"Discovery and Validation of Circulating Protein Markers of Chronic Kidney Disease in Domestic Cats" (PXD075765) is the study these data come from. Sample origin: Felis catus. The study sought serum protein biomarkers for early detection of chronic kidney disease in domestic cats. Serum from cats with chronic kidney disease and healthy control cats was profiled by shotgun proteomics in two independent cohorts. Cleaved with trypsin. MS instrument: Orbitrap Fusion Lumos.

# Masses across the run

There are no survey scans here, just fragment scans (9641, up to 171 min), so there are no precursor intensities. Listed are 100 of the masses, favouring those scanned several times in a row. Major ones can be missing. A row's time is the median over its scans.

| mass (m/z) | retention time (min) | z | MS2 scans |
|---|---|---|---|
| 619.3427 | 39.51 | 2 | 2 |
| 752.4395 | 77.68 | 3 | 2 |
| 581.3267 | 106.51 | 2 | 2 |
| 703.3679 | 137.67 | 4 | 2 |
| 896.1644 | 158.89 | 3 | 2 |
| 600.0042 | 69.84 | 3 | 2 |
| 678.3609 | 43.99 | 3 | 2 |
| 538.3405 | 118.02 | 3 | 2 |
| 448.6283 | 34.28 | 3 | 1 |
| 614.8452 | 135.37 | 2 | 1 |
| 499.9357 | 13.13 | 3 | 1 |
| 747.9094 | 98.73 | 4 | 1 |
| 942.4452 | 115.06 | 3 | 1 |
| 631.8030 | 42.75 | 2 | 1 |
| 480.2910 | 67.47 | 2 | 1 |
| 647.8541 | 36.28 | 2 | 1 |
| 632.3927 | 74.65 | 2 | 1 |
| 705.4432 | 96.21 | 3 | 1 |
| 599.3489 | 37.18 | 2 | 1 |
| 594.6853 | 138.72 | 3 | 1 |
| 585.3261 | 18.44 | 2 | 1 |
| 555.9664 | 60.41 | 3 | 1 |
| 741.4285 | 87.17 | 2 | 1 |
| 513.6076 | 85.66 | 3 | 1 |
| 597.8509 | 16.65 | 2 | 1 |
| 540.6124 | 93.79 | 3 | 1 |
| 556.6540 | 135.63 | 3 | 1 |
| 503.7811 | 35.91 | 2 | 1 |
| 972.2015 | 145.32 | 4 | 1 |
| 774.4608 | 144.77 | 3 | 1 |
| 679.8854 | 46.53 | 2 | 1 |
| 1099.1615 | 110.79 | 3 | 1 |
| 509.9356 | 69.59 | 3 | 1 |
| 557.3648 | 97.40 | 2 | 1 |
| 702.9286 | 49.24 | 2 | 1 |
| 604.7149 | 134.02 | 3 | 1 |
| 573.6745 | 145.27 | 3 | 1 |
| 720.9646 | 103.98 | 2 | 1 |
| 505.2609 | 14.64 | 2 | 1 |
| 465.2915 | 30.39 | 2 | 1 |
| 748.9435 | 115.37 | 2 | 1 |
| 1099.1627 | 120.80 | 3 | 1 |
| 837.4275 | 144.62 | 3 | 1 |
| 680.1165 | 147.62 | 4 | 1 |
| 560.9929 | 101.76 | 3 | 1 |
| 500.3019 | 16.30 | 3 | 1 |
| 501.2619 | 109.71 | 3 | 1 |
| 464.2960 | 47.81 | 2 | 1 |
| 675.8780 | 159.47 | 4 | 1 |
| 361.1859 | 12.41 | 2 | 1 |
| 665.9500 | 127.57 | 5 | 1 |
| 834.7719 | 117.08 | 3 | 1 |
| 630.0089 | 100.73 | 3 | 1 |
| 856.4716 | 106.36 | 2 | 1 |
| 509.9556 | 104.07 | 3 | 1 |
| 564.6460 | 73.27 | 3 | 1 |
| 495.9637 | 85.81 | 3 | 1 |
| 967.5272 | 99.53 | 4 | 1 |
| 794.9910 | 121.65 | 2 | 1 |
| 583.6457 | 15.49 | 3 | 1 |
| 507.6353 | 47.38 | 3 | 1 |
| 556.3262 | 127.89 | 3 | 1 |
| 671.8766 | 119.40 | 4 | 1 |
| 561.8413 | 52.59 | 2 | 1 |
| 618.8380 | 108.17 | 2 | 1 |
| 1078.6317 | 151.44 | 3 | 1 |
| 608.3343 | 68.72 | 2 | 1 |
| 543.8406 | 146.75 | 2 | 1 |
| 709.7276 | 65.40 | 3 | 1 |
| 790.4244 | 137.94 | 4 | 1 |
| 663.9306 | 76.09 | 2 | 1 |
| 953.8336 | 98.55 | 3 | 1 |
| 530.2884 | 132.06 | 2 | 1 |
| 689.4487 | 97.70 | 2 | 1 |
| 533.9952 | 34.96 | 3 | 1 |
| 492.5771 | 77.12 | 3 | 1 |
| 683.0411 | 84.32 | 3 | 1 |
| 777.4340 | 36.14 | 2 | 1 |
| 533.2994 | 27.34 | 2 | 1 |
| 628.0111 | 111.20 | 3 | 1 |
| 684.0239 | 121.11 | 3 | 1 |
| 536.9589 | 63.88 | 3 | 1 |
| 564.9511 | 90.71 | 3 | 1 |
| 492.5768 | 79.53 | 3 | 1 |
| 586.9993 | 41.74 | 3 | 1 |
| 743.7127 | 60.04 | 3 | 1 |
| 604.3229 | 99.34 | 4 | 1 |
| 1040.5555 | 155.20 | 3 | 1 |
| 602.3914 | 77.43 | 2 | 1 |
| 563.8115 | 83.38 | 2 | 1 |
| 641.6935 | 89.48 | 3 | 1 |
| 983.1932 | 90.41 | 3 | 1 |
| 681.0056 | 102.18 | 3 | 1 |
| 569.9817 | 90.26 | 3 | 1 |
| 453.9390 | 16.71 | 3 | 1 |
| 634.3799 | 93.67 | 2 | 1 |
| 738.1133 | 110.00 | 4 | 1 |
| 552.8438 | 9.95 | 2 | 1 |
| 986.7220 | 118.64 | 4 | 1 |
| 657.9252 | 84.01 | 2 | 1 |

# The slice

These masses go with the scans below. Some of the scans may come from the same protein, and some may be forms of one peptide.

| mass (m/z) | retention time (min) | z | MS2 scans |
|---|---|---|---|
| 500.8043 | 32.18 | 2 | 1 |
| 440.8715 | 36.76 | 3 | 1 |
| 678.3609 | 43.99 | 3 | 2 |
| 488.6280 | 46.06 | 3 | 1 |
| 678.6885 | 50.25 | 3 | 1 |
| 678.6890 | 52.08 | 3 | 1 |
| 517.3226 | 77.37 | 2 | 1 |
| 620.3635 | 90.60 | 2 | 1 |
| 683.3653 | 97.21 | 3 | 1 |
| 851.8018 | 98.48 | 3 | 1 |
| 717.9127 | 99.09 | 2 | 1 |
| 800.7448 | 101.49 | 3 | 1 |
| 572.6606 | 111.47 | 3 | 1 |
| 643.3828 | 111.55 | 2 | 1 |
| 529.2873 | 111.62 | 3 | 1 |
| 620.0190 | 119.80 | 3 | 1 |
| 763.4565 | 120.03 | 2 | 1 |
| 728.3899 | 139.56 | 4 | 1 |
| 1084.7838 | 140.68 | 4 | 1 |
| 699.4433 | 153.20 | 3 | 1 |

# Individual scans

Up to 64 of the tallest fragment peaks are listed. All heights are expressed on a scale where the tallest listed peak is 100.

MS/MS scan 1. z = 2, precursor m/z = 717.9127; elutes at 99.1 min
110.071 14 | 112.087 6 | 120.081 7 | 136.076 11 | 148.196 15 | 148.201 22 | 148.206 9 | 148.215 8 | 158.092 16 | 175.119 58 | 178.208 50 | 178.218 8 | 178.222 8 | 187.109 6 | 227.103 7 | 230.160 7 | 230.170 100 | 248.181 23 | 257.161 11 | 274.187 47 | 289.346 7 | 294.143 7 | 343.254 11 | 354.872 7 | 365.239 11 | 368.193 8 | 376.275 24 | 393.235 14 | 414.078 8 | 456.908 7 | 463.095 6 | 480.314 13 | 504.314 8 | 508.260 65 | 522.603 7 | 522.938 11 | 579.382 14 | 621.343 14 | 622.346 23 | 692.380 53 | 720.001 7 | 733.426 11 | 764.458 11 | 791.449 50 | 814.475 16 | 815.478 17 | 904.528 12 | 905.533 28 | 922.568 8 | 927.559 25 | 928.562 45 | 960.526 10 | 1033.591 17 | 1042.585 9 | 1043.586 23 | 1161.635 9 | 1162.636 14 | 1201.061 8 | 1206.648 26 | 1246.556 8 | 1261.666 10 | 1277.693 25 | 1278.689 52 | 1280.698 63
Peptide matches: {"[TMT6plex]-YDIAVIQEVR": "99%"}
From: Deoxyribonuclease (A0ABI7WSF3)
Identified fragments: R-NH3 immonium 112.087 | Y immonium 136.076 | y1-NH3 158.092 | y1 175.119 | intact tag 230.170 | y2-NH3 257.161 | y2 274.187 | a1 365.239 | b1 393.235 | b2 508.260 | b3 621.343 | b4 692.380 | b5 791.449 | y7 814.475 | b6 904.528 | y8 927.559 | y9 1042.585 | b8 1161.635

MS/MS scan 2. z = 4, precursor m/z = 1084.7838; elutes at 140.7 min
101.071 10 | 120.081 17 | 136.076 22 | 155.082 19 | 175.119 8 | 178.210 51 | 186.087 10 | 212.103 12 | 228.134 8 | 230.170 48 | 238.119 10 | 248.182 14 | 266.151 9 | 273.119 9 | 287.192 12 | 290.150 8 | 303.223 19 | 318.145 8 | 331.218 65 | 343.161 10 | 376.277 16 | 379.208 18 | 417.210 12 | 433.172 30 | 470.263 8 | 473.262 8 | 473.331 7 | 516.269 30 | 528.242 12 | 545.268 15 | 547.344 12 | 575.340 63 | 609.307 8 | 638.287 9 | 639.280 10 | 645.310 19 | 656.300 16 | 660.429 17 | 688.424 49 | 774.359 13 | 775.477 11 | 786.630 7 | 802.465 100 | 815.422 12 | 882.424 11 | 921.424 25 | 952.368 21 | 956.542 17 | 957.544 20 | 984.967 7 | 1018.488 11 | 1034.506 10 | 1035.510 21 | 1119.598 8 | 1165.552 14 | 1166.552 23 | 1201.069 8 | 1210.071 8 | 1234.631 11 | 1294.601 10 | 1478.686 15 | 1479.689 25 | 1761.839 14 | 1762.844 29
Peptide matches: {"[TMT6plex]-TPFINPGYDTGN[Deamidated]GIQLPGTSGQQPSVGQQMIFEEHGFR picked at isotope +1": "75%"}
From: Fibronectin (FN1, A0ABI7ZS30), if the peptide is right
Identified fragments: Q immonium 101.071 | F immonium 120.081 | Y immonium 136.076 | int(PG) 155.082 | y1 175.119 | int(GQ) 186.087 | int(NP) 212.103 | int(IN) 228.134 | intact tag 230.170 | int(SGQ) 273.119 | a1 303.223 | int(PGY) 318.145 | b1 331.218 | int(GN[Deamidated]GI) 343.161 | y3 379.208 | int(PGYD) 433.172 | y4 516.269 | int(PGTSGQ) 528.242 | a3 547.344 | b3 575.340 | y5 645.310 | a4 660.429 | b4 688.424 | y6 774.359 | b5 802.465 | y7 921.424 | b7 956.542 | b7 isotope 957.544 | y8 1034.506 | y8 isotope 1035.510 | b8 1119.598 | y9 1165.552 | y9 isotope 1166.552 | b9 1234.631 | y12 1478.686 | y12 isotope 1479.689 | y15 1761.839 | y15 isotope 1762.844

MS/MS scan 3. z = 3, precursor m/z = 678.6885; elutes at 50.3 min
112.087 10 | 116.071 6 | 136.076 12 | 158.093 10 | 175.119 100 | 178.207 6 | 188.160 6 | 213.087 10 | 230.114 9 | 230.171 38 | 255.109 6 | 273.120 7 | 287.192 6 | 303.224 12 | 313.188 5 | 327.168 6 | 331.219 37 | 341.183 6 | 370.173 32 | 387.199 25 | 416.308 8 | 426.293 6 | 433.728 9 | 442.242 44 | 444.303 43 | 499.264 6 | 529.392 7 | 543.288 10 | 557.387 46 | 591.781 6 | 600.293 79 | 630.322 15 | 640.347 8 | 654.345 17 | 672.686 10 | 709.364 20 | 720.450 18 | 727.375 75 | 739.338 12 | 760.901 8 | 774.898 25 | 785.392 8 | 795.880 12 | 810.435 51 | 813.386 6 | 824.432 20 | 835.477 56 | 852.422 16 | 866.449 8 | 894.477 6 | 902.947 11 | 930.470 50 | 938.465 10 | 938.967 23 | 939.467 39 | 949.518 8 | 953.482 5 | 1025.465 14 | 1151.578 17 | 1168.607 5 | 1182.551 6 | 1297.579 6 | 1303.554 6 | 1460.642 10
Peptide matches: {"[TMT6plex]-TIIYDNSN[Deamidated]RPSGVPDR": "99%"}
From: Ig lambda variable (A0A291NH89)
Identified fragments: R-NH3 immonium 112.087 | Y immonium 136.076 | y1-NH3 158.093 | y1 175.119 | int(PD) 213.087 | intact tag 230.171 | y2-NH3 273.120 | a1 303.224 | b1 331.219 | int(PSGV) 341.183 | y3-NH3 370.173 | y3 387.199 | a2 416.308 | b2-H2O 426.293 | y8-NH3++ 433.728 | y8++ 442.242 | b2 444.303 | a3 529.392 | y5 543.288 | b3 557.387 | y11-NH3++ 591.781 | y11++ 600.293 | y6 630.322 | b9++ 654.345 | prec-H2O+++ 672.686 | y7-H2O 709.364 | b4 720.450 | y7 727.375 | y13++ 739.338 | b12++ 774.898 | y14++ 795.880 | b13++ 824.432 | b5 835.477 | y15++ 852.422 | y8-NH3 866.449 | b15++ 930.470 | b6 949.518 | b8 1151.578 | y11-NH3 1182.551 | y12-NH3 1297.579 | y13-NH3 1460.642

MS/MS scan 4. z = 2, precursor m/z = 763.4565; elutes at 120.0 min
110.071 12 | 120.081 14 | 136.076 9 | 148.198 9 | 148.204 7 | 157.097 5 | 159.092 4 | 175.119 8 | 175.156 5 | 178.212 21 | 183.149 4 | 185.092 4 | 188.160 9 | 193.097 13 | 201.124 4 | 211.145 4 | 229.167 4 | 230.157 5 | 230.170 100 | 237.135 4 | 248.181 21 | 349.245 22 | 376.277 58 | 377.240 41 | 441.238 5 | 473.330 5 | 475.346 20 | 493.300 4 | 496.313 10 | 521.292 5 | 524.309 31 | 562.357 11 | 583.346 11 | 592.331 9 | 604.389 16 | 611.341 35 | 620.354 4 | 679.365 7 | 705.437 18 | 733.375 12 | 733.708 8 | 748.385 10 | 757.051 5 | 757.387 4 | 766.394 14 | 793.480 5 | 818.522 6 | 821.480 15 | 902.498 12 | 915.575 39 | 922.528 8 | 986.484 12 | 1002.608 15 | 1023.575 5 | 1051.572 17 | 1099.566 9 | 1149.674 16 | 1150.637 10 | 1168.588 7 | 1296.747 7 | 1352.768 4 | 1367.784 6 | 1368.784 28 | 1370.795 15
Peptide matches: {"[TMT6plex]-FFSPLTEVK[TMT6plex]": "99%"}
From: Deoxyribonuclease (A0ABI7WSF3)
Identified fragments: F immonium 120.081 | int(SP-CO) 157.097 | int(PL-CO) 183.149 | int(SP) 185.092 | int(PL) 211.145 | intact tag 230.170 | a1 349.245 | y1 376.277 | b1 377.240 | int(PLTE) 441.238 | y2 475.346 | a2 496.313 | b2 524.309 | a3 583.346 | y3 604.389 | b3 611.341 | y4 705.437 | a5 793.480 | y5 818.522 | b5 821.480 | y6 915.575 | b6 922.528 | y7 1002.608 | a7 1023.575 | b7 1051.572 | y8 1149.674 | b8 1150.637

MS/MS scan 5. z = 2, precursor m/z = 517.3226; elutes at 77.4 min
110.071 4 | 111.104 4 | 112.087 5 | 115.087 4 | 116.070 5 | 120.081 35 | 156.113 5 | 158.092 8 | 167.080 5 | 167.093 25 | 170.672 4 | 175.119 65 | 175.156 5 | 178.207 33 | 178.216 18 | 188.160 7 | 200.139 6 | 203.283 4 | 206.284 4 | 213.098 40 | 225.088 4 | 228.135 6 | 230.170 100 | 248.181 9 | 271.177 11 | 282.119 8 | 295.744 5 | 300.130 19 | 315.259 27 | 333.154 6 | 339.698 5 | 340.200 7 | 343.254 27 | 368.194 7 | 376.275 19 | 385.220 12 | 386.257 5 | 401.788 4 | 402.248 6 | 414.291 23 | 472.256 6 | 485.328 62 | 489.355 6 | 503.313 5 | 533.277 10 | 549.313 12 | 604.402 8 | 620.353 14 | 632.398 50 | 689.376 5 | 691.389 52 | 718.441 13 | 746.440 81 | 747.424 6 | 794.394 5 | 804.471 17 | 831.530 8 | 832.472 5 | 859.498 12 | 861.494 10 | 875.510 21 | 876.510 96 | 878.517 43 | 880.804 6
Peptide matches: {"[TMT6plex]-IAAFNIR": "98%"}
From: Deoxyribonuclease (A0ABI7WSF3)
Identified fragments: R-NH3 immonium 112.087 | F immonium 120.081 | y1-NH3 158.092 | y1 175.119 | int(NI-CO) 200.139 | int(NI) 228.135 | intact tag 230.170 | y2-NH3 271.177 | a1 315.259 | int(AFN) 333.154 | b1 343.254 | y3-NH3 385.220 | y3 402.248 | b2 414.291 | b3 485.328 | y4 549.313 | a4 604.402 | y5 620.353 | b4 632.398 | y6 691.389 | a5 718.441 | b5 746.440

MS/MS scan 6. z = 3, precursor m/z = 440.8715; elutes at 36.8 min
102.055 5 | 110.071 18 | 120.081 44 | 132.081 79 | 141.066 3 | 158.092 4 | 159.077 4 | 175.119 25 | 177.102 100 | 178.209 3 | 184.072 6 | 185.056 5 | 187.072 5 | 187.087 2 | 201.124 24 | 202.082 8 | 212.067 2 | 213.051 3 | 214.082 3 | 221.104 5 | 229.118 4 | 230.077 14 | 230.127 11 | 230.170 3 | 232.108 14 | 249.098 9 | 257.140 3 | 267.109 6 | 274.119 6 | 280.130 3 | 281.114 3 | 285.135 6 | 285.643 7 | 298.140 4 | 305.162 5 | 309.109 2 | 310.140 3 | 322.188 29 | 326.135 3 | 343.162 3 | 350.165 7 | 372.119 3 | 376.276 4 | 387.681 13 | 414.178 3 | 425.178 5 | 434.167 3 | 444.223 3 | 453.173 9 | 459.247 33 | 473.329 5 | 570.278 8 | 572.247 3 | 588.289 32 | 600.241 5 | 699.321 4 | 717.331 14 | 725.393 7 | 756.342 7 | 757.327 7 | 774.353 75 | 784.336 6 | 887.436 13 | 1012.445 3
Peptide matches: unknown

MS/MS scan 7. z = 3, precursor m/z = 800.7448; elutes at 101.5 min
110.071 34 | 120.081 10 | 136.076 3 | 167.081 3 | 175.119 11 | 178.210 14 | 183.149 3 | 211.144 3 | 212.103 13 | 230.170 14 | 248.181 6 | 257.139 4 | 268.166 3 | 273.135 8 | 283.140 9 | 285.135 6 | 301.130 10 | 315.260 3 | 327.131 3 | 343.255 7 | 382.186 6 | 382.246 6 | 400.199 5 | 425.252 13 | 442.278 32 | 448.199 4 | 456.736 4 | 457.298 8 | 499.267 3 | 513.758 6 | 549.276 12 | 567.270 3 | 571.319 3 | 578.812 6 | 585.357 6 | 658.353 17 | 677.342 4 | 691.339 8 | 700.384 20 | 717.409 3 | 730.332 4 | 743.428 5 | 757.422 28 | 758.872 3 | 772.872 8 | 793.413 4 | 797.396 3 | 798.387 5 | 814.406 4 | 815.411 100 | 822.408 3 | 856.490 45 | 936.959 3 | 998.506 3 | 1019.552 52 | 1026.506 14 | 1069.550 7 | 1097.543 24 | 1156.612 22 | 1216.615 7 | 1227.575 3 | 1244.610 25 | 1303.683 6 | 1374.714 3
Peptide matches: {"[TMT6plex]-LNQDDPNAFHYVVSEPLGR": "99%"}
From: Deoxyribonuclease (A0ABI7WSF3)
Identified fragments: H immonium 110.071 | F immonium 120.081 | Y immonium 136.076 | y1 175.119 | int(PL-CO) 183.149 | int(PL) 211.144 | int(PN) 212.103 | intact tag 230.170 | int(FH-CO) 257.139 | int(PLG) 268.166 | int(HY-CO) 273.135 | int(PNA) 283.140 | int(FH) 285.135 | int(HY) 301.130 | a1 315.260 | int(DPN) 327.131 | b1 343.255 | int(HYV) 400.199 | y4-NH3 425.252 | y4 442.278 | int(FHY) 448.199 | b2 457.298 | int(HYVV) 499.267 | int(PNAFH) 567.270 | y5 571.319 | y10++ 578.812 | b3 585.357 | y6 658.353 | b10++ 691.339 | b4 700.384 | int(PNAFHY) 730.332 | y7 757.422 | b11++ 772.872 | y14++ 793.413 | b5-H2O 797.396 | b5-NH3 798.387 | b5 815.411 | b12++ 822.408 | y8 856.490 | a7 998.506 | y9 1019.552 | b7 1026.506 | a8 1069.550 | b8 1097.543 | y10 1156.612 | a9 1216.615 | b9 1244.610 | y11 1303.683 | y12 1374.714

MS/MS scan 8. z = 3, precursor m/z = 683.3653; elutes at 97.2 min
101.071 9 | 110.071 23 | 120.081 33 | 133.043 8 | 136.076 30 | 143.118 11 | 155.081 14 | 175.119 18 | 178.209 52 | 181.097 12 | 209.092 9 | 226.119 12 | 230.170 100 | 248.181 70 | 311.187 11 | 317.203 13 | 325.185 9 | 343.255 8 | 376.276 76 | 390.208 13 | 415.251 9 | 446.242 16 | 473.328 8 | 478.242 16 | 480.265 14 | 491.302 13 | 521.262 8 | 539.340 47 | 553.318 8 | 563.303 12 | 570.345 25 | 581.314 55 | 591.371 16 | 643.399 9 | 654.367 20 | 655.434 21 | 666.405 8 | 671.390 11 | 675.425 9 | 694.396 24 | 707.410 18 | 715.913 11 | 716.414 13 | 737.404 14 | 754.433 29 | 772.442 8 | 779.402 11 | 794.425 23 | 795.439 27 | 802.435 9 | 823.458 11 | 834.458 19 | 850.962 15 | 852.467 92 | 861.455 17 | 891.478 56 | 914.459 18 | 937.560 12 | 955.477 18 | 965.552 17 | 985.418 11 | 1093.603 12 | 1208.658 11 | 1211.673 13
Peptide matches: {"[TMT6plex]-SYTITGLQPGM[Oxidation]DYK[TMT6plex]": "95%"}
From: Fibronectin (FN1, A0ABI7ZS30)
Identified fragments: Q immonium 101.071 | Y immonium 136.076 | intact tag 230.170 | b1 317.203 | y1 376.276 | y6-CH4SO++ 446.242 | y6++ 478.242 | b2 480.265 | y2 539.340 | a3 553.318 | b3-H2O 563.303 | b3 581.314 | y3 654.367 | a4 666.405 | b4 694.396 | y4-CH4SO 737.404 | y5-CH4SO 794.425 | b5 795.439 | b6-H2O 834.458 | b6 852.467 | y6-CH4SO 891.478 | a7 937.560 | y6 955.477 | b7 965.552 | b8 1093.603

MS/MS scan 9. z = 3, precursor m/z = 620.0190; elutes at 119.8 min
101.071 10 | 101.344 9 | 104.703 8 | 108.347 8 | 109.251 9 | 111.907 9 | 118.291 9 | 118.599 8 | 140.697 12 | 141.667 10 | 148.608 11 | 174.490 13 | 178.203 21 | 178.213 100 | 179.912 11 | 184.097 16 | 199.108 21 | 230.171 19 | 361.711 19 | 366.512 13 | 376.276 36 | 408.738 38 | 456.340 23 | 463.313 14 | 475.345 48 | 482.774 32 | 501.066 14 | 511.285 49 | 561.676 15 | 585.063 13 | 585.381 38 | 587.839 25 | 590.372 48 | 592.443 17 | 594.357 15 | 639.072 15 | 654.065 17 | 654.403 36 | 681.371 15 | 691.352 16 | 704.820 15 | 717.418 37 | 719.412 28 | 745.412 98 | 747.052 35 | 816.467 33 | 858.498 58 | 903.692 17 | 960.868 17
Peptide matches: {"[TMT6plex]-LLEC[Carbamidomethyl]LPSPEDVK[TMT6plex]": "99%"}
From: Sushi domain-containing protein (GM2A, A0ABI7W880)
Identified fragments: intact tag 230.171 | y1 376.276 | y5++ 408.738 | b2 456.340 | y2 475.345 | b3 585.381 | y3 590.372 | a4 717.418 | y4 719.412 | b4 745.412 | y5 816.467 | b5 858.498

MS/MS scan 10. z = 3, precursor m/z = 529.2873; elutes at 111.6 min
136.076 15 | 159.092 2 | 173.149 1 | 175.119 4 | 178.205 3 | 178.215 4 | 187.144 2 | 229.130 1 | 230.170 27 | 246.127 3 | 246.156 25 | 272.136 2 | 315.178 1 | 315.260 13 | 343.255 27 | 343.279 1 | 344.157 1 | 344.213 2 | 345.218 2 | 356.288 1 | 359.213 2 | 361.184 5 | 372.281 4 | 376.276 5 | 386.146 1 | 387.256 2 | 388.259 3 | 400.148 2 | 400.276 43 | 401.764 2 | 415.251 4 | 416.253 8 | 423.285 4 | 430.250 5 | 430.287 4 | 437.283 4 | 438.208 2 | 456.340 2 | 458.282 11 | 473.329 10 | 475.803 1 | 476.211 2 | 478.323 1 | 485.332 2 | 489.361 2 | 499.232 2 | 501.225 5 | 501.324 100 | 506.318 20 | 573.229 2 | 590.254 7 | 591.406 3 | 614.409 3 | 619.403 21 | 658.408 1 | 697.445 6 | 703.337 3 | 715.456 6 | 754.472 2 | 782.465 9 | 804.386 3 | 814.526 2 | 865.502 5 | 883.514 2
Peptide matches: {"[TMT6plex]-IYLYTLNDN[Deamidated]AR": "99%"}
From: Fibronectin (FN1, A0ABI7ZS30)
Identified fragments: Y immonium 136.076 | y1 175.119 | y2-NH3 229.130 | intact tag 230.170 | y2 246.156 | a1 315.260 | b1 343.255 | y3-NH3 344.157 | y3 361.184 | y4 476.211 | a2 478.323 | b2 506.318 | y5-NH3 573.229 | y5 590.254 | a3 591.406 | b3 619.403 | y6 703.337 | a4 754.472 | b4 782.465 | y7 804.386 | b5-H2O 865.502 | b5 883.514

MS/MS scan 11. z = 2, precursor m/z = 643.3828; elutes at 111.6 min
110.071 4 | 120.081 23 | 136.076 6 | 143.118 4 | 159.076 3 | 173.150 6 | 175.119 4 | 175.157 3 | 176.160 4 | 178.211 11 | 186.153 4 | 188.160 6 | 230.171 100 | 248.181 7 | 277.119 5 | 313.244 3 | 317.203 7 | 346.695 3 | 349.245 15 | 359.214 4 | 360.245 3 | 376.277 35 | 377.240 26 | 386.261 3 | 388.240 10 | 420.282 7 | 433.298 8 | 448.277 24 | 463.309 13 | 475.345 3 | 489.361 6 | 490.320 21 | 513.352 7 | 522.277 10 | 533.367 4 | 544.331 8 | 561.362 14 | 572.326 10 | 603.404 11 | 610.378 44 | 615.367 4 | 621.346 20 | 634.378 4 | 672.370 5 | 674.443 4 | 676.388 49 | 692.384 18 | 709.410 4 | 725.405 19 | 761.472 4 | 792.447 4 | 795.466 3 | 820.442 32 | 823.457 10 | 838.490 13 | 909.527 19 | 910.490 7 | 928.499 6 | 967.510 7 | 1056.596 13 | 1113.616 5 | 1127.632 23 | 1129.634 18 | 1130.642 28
Peptide matches: {"[TMT6plex]-FALDFSK[TMT6plex]": "99%"}
From: Serpin B10 (SERPINB10, A0ABI7X796)
Identified fragments: F immonium 120.081 | intact tag 230.171 | a1 349.245 | y1 376.277 | b1 377.240 | a2 420.282 | b2 448.277 | y2 463.309 | a3 533.367 | b3 561.362 | y3 610.378 | prec-H2O++ 634.378 | b4 676.388 | y4 725.405 | a5 795.466 | b5 823.457 | y5 838.490 | y6 909.527 | b6 910.490

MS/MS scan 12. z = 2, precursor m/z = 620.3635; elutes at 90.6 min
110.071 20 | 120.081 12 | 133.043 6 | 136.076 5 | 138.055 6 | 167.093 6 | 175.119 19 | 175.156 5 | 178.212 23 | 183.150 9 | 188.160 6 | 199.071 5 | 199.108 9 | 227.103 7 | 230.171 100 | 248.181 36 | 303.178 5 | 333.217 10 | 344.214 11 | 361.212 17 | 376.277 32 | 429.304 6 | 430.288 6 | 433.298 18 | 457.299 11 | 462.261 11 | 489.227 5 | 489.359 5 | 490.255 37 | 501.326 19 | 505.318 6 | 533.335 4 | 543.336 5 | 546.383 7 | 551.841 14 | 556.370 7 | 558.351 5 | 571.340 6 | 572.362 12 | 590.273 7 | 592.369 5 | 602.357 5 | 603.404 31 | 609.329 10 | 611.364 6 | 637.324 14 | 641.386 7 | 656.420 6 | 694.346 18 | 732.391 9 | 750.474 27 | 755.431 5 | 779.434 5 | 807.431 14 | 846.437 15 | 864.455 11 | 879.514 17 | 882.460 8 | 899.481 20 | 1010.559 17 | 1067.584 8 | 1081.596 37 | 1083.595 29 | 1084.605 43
Peptide matches: {"[TMT6plex]-MEFGLGK[TMT6plex]": "99%"}
From: Serpin B10 (SERPINB10, A0ABI7X796)
Identified fragments: F immonium 120.081 | intact tag 230.171 | a1 333.217 | b1 361.212 | y1 376.277 | y2 433.298 | a2 462.261 | b2 490.255 | y3 546.383 | y4 603.404 | a3 609.329 | prec-H2O++ 611.364 | b3 637.324 | b4 694.346 | y5 750.474 | a5 779.434 | b5 807.431 | b6-H2O 846.437 | b6 864.455 | y6 879.514

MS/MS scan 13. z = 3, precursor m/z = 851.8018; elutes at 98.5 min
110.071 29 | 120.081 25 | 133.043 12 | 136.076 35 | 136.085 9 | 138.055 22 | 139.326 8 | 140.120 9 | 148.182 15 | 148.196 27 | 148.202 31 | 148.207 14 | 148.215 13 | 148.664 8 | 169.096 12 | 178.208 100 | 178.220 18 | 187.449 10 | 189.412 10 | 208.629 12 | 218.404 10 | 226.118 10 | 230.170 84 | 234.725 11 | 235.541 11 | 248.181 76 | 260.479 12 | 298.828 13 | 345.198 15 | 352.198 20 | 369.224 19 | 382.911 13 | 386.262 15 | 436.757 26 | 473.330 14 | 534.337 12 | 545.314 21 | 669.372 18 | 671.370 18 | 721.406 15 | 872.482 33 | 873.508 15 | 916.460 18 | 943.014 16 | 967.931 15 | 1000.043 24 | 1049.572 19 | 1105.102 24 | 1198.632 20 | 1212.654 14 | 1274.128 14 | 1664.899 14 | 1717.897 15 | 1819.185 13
Peptide matches: {"[TMT6plex]-DSLTSRPAQGVVTTLENVSPPR": "90%"}
From: Fibronectin (FN1, A0ABI7ZS30)
Identified fragments: intact tag 230.170 | b1 345.198 | y3-NH3 352.198 | y3 369.224 | b3 545.314 | y6 669.372 | b11++ 671.370 | b16++ 943.014 | b17++ 1000.043 | b18++ 1049.572 | y21++ 1105.102 | y11 1212.654 | y16 1664.899

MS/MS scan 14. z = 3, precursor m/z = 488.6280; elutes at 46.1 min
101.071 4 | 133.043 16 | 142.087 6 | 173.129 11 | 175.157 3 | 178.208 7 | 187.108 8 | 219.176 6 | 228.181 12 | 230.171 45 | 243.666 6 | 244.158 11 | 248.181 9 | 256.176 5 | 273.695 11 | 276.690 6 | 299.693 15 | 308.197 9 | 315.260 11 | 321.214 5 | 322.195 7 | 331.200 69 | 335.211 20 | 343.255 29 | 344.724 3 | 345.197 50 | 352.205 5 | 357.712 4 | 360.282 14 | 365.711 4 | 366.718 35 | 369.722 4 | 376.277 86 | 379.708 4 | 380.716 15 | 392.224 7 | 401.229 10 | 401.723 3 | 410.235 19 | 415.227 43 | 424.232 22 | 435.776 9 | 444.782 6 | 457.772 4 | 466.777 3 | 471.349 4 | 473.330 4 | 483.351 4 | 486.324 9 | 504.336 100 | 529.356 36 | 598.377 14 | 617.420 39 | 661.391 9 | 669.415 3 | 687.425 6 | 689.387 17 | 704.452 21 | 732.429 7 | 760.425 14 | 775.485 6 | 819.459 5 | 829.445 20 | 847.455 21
Peptide matches: {"[TMT6plex]-LVSC[Carbamidomethyl]TGLQK[TMT6plex]": "55%"}
Identified fragments: Q immonium 101.071 | C(cam) immonium 133.043 | intact tag 230.171 | y2-NH3++ 244.158 | a1 315.260 | b1 343.255 | y1 376.277 | y2-H2O 486.324 | y2 504.336 | b3 529.356 | y3 617.420 | a4 661.391 | b4 689.387 | y5 775.485 | a6 819.459 | b6-H2O 829.445 | b6 847.455

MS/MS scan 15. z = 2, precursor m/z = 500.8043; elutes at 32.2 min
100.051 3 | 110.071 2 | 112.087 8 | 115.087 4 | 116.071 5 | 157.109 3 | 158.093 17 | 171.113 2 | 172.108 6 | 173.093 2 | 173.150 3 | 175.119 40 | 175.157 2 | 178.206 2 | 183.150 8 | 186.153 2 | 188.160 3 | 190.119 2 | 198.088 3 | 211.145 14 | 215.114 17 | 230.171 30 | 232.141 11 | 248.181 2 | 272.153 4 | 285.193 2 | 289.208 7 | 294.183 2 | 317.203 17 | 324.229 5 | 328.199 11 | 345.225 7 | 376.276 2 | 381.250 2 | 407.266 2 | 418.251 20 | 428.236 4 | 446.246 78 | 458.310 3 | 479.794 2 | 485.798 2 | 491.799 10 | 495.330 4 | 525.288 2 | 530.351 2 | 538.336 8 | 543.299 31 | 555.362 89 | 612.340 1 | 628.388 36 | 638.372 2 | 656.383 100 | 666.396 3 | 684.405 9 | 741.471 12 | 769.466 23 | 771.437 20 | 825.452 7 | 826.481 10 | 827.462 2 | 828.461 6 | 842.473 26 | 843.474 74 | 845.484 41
Peptide matches: {"[TMT6plex]-SEPLIGR": "99%"}
From: Fibronectin (FN1, A0ABI7ZS30)
Identified fragments: R-NH3 immonium 112.087 | y1-H2O 157.109 | y1-NH3 158.093 | int(IG) 171.113 | y1 175.119 | int(PL-CO) 183.150 | int(PL) 211.145 | y2-NH3 215.114 | intact tag 230.171 | y2 232.141 | a1 289.208 | b1 317.203 | int(PLI) 324.229 | y3-NH3 328.199 | y3 345.225 | int(PLIG) 381.250 | a2 418.251 | b2-H2O 428.236 | b2 446.246 | y4 458.310 | prec-H2O++ 491.799 | b3-H2O 525.288 | y5-NH3 538.336 | b3 543.299 | y5 555.362 | a4 628.388 | b4-H2O 638.372 | b4 656.383 | y6-H2O 666.396 | y6 684.405 | a5 741.471 | b5 769.466 | b6 826.481

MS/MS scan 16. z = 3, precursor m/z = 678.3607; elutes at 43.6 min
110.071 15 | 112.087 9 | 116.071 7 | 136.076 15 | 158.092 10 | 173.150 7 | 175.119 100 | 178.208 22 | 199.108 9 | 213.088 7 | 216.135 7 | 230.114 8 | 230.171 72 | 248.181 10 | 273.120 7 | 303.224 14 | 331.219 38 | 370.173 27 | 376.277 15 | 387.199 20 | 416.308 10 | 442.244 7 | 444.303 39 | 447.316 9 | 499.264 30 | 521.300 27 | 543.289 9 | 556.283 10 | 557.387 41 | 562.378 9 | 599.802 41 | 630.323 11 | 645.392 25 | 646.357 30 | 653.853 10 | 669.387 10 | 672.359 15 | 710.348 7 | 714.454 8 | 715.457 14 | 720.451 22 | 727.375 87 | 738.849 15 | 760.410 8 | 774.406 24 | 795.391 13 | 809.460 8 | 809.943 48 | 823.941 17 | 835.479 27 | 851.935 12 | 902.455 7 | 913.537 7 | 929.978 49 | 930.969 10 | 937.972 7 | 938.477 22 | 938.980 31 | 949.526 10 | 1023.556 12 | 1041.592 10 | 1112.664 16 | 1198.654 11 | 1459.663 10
Against scan 3, the neutral mass is about 0.98 Da lighter. Shared peaks include scan 3's b5, b6, y1, y3, y5, y6, y7 and y8++. Shifted by that mass, divided by the ion's charge: that scan's b9++ to 653.853, b12++ to 774.406, b13++ to 823.941, b15++ to 929.978, y11++ to 599.802.
Peptide matches: {"[TMT6plex]-TIIYDNSNRPSGVPDR": "99%"}
From: Ig lambda variable (A0A291NH89)
Identified fragments: R-NH3 immonium 112.087 | Y immonium 136.076 | y1-NH3 158.092 | y1 175.119 | int(PD) 213.088 | intact tag 230.171 | y2-NH3 273.120 | a1 303.224 | b1 331.219 | y3-NH3 370.173 | y3 387.199 | a2 416.308 | y8++ 442.244 | b2 444.303 | y9++ 499.264 | y5 543.289 | b3 557.387 | y11++ 599.802 | y6 630.323 | b9++ 653.853 | prec-H2O+++ 672.359 | y7-NH3 710.348 | b4 720.451 | y7 727.375 | y13++ 738.849 | b12++ 774.406 | y14++ 795.391 | b13++ 823.941 | b5 835.479 | y15++ 851.935 | b15++ 929.978 | b6 949.526 | y13-NH3 1459.663

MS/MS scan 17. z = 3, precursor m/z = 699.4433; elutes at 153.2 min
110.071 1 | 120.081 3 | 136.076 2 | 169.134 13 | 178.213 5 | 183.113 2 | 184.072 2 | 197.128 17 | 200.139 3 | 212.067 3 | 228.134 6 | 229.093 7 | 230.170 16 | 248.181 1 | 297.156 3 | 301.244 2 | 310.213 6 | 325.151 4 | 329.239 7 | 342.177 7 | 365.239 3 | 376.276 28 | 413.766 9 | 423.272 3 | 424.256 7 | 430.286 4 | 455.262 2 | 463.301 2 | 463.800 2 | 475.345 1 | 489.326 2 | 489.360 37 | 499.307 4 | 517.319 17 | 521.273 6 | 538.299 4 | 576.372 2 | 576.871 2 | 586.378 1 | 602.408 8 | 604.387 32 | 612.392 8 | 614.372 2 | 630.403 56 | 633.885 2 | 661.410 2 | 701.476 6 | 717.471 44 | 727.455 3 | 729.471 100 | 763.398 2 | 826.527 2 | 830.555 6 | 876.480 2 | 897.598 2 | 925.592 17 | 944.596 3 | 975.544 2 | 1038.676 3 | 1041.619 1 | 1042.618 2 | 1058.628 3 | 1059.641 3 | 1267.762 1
Peptide matches: {"[TMT6plex]-VTSLVPVLNNIIDLK[TMT6plex]": "99%"}
From: BPI fold-containing family A member 1 (BPIFA1, A0ABI8ACH5)
Identified fragments: int(VP-CO) 169.134 | int(VP) 197.128 | int(LN-CO) 200.139 | int(LN) 228.134 | int(NN) 229.093 | intact tag 230.170 | a1 301.244 | int(LVP) 310.213 | b1 329.239 | int(LNN) 342.177 | y1 376.276 | int(PVLN) 424.256 | b2 430.286 | int(LNNI) 455.262 | y6-H2O++ 463.800 | a3 489.326 | y2 489.360 | b3-H2O 499.307 | b3 517.319 | int(PVLNN) 538.299 | y3-H2O 586.378 | a4 602.408 | y3 604.387 | b4-H2O 612.392 | b4 630.403 | a5 701.476 | y4 717.471 | b5 729.471 | b6 826.527 | y5 830.555 | a7 897.598 | b7 925.592 | y6 944.596 | b8 1038.676 | y7-NH3 1041.619 | y7-NH3 isotope 1042.618

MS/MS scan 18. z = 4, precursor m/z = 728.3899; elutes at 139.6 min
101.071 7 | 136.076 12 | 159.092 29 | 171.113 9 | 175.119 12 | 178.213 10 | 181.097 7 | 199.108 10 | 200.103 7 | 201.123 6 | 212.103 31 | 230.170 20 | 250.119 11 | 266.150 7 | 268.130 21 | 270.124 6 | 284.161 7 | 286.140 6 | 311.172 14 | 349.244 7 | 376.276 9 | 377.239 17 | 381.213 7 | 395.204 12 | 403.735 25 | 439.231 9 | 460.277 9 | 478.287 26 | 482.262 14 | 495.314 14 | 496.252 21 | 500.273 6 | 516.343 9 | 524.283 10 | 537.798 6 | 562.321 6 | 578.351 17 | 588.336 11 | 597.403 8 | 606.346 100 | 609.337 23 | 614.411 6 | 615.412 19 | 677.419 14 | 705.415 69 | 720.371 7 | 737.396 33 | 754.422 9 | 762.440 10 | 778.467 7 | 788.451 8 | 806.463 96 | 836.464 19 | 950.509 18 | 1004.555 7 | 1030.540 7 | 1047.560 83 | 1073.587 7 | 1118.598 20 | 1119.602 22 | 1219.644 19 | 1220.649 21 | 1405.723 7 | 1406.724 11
Peptide matches: {"[TMT6plex]-FTQVTPTSLTAQWTAPNVQLTGYR picked at isotope +1": "95%"}
From: Fibronectin (FN1, A0ABI7ZS30)
Identified fragments: Q immonium 101.071 | Y immonium 136.076 | W immonium 159.092 | int(TP-CO) 171.113 | y1 175.119 | int(TP-H2O) 181.097 | int(TP) 199.108 | int(AQ) 200.103 | int(VT) 201.123 | int(PN) 212.103 | intact tag 230.170 | int(PTS-H2O) 268.130 | int(PTS) 286.140 | int(PNV) 311.172 | a1 349.244 | b1 377.239 | y3 395.204 | int(PNVQ) 439.231 | b2-H2O 460.277 | b2 478.287 | y4 496.252 | int(PTSLT) 500.273 | y9++ 524.283 | a3 578.351 | b3-H2O 588.336 | b3 606.346 | y5 609.337 | a4 677.419 | b4 705.415 | y6-NH3 720.371 | y6 737.396 | a5 778.467 | b5-H2O 788.451 | b5 806.463 | y7 836.464 | y8 950.509 | b7 1004.555 | y9-NH3 1030.540 | y9 1047.560 | b8-H2O 1073.587 | y10 1118.598 | y10 isotope 1119.602 | y11 1219.644 | y11 isotope 1220.649 | y12 1405.723 | y12 isotope 1406.724

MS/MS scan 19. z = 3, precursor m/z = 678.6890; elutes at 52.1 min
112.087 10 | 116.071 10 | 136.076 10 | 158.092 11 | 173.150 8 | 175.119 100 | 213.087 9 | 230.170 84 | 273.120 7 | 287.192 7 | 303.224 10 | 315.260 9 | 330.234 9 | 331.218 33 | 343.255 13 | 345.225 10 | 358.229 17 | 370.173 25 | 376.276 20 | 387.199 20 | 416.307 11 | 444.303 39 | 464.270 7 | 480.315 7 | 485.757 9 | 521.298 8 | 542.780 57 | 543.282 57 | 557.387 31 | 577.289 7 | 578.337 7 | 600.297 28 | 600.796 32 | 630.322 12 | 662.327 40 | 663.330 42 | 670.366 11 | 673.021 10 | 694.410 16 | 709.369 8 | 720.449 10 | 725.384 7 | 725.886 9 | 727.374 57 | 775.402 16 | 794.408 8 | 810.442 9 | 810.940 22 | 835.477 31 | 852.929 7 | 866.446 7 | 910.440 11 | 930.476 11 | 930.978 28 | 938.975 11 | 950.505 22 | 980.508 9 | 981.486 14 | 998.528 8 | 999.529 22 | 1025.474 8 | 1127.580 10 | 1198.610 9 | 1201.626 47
The same precursor as scan 3, but 2 min later. A modification may sit on another residue here, which would move the fragments between the two sites. Shared peaks include scan 3's b4, b5, b15++, y1, y3, y6, y7 and y11++.
Peptide matches: {"[TMT6plex]-TIIYDN[Deamidated]SNRPSGVPDR": "99%"}
From: Ig lambda variable (A0A291NH89)
Identified fragments: R-NH3 immonium 112.087 | Y immonium 136.076 | y1-NH3 158.092 | y1 175.119 | int(PD) 213.087 | intact tag 230.170 | y2-NH3 273.120 | a1 303.224 | b1 331.218 | y3-NH3 370.173 | y3 387.199 | a2 416.307 | b2 444.303 | y10++ 542.780 | y10++ isotope 543.282 | b3 557.387 | y11++ 600.297 | y11++ isotope 600.796 | y6 630.322 | y7-H2O 709.369 | b4 720.449 | y7 727.374 | b5 835.477 | y8-NH3 866.446 | b15++ 930.476 | b6 950.505

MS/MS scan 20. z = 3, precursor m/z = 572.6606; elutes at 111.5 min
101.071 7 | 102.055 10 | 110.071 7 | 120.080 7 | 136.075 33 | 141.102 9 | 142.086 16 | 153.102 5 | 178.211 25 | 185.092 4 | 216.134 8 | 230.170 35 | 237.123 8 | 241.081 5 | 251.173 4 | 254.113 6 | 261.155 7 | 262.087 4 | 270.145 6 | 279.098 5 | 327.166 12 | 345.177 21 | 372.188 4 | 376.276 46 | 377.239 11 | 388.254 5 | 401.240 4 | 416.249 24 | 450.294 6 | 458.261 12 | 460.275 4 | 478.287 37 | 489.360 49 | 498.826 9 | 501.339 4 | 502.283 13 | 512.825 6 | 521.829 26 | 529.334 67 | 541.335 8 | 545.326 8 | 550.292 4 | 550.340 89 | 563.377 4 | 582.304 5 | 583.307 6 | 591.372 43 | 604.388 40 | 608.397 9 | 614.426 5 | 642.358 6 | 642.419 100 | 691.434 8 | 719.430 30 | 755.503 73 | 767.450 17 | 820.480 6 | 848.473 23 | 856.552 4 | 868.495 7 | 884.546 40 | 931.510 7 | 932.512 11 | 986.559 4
Peptide matches: {"[TMT6plex]-FTLQETYDLK[TMT6plex]": "99%"}
From: Serpin B10 (SERPINB10, A0ABI7X796)
Identified fragments: Q immonium 101.071 | E immonium 102.055 | F immonium 120.080 | Y immonium 136.075 | intact tag 230.170 | y1 376.276 | b1 377.239 | a2 450.294 | b2-H2O 460.275 | b2 478.287 | y2 489.360 | a3 563.377 | b3 591.372 | y3 604.388 | a4 691.434 | b4 719.430 | y4 767.450 | a5 820.480 | b5 848.473 | y5 868.495 | b6-H2O 931.510

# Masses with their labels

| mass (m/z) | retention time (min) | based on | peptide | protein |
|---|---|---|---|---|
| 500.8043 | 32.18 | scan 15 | [TMT6plex]-SEPLIGR | FN1 |
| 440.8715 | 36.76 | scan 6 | no label | - |
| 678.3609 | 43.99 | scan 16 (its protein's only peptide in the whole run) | [TMT6plex]-TIIYDNSNRPSGVPDR | Ig lambda variable (A0A291NH89) (rests on one peptide) |
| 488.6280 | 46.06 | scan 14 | [TMT6plex]-LVSC[Carbamidomethyl]TGLQK[TMT6plex] (uncertain) | - |
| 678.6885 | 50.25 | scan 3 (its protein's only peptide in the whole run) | [TMT6plex]-TIIYDNSN[Deamidated]RPSGVPDR | Ig lambda variable (A0A291NH89) (rests on one peptide) |
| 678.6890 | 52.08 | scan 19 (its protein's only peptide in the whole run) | [TMT6plex]-TIIYDN[Deamidated]SNRPSGVPDR | Ig lambda variable (A0A291NH89) (rests on one peptide) |
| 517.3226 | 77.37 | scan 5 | [TMT6plex]-IAAFNIR | Deoxyribonuclease (A0ABI7WSF3) |
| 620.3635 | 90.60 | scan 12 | [TMT6plex]-MEFGLGK[TMT6plex] | SERPINB10 |
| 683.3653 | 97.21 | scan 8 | [TMT6plex]-SYTITGLQPGM[Oxidation]DYK[TMT6plex] | FN1 |
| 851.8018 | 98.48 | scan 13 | [TMT6plex]-DSLTSRPAQGVVTTLENVSPPR | FN1 |
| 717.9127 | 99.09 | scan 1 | [TMT6plex]-YDIAVIQEVR | Deoxyribonuclease (A0ABI7WSF3) |
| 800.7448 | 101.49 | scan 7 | [TMT6plex]-LNQDDPNAFHYVVSEPLGR | Deoxyribonuclease (A0ABI7WSF3) |
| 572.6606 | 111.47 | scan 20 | [TMT6plex]-FTLQETYDLK[TMT6plex] | SERPINB10 |
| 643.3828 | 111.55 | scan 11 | [TMT6plex]-FALDFSK[TMT6plex] | SERPINB10 |
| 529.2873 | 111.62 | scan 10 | [TMT6plex]-IYLYTLNDN[Deamidated]AR | FN1 |
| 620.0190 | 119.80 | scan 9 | [TMT6plex]-LLEC[Carbamidomethyl]LPSPEDVK[TMT6plex] | GM2A |
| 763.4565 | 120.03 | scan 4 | [TMT6plex]-FFSPLTEVK[TMT6plex] | Deoxyribonuclease (A0ABI7WSF3) |
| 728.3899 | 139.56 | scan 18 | [TMT6plex]-FTQVTPTSLTAQWTAPNVQLTGYR picked at isotope +1 | FN1 |
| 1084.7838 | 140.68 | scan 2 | [TMT6plex]-TPFINPGYDTGN[Deamidated]GIQLPGTSGQQPSVGQQMIFEEHGFR picked at isotope +1 (uncertain) | FN1, if the peptide is right |
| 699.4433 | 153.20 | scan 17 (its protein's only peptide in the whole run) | [TMT6plex]-VTSLVPVLNNIIDLK[TMT6plex] | BPIFA1 (rests on one peptide) |

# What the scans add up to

- Scans 1, 4, 5 and 7: 4 peptides of Deoxyribonuclease (A0ABI7WSF3). These scans cover residues 25-31, 54-63, 77-95 and 140-148 of its 282 residues.
- Scans 8, 10, 13, 15 and 18: 5 peptides of Fibronectin (FN1, A0ABI7ZS30). These scans cover residues 1731-1754, 1798-1819, 1868-1892 and 1983-1989 of its 2385 residues. Scan 2 may belong here too.
- Scans 11, 12 and 20: 3 peptides of Serpin B10 (SERPINB10, A0ABI7X796). These scans cover residues 11-17, 77-83 and 293-302 of its 396 residues.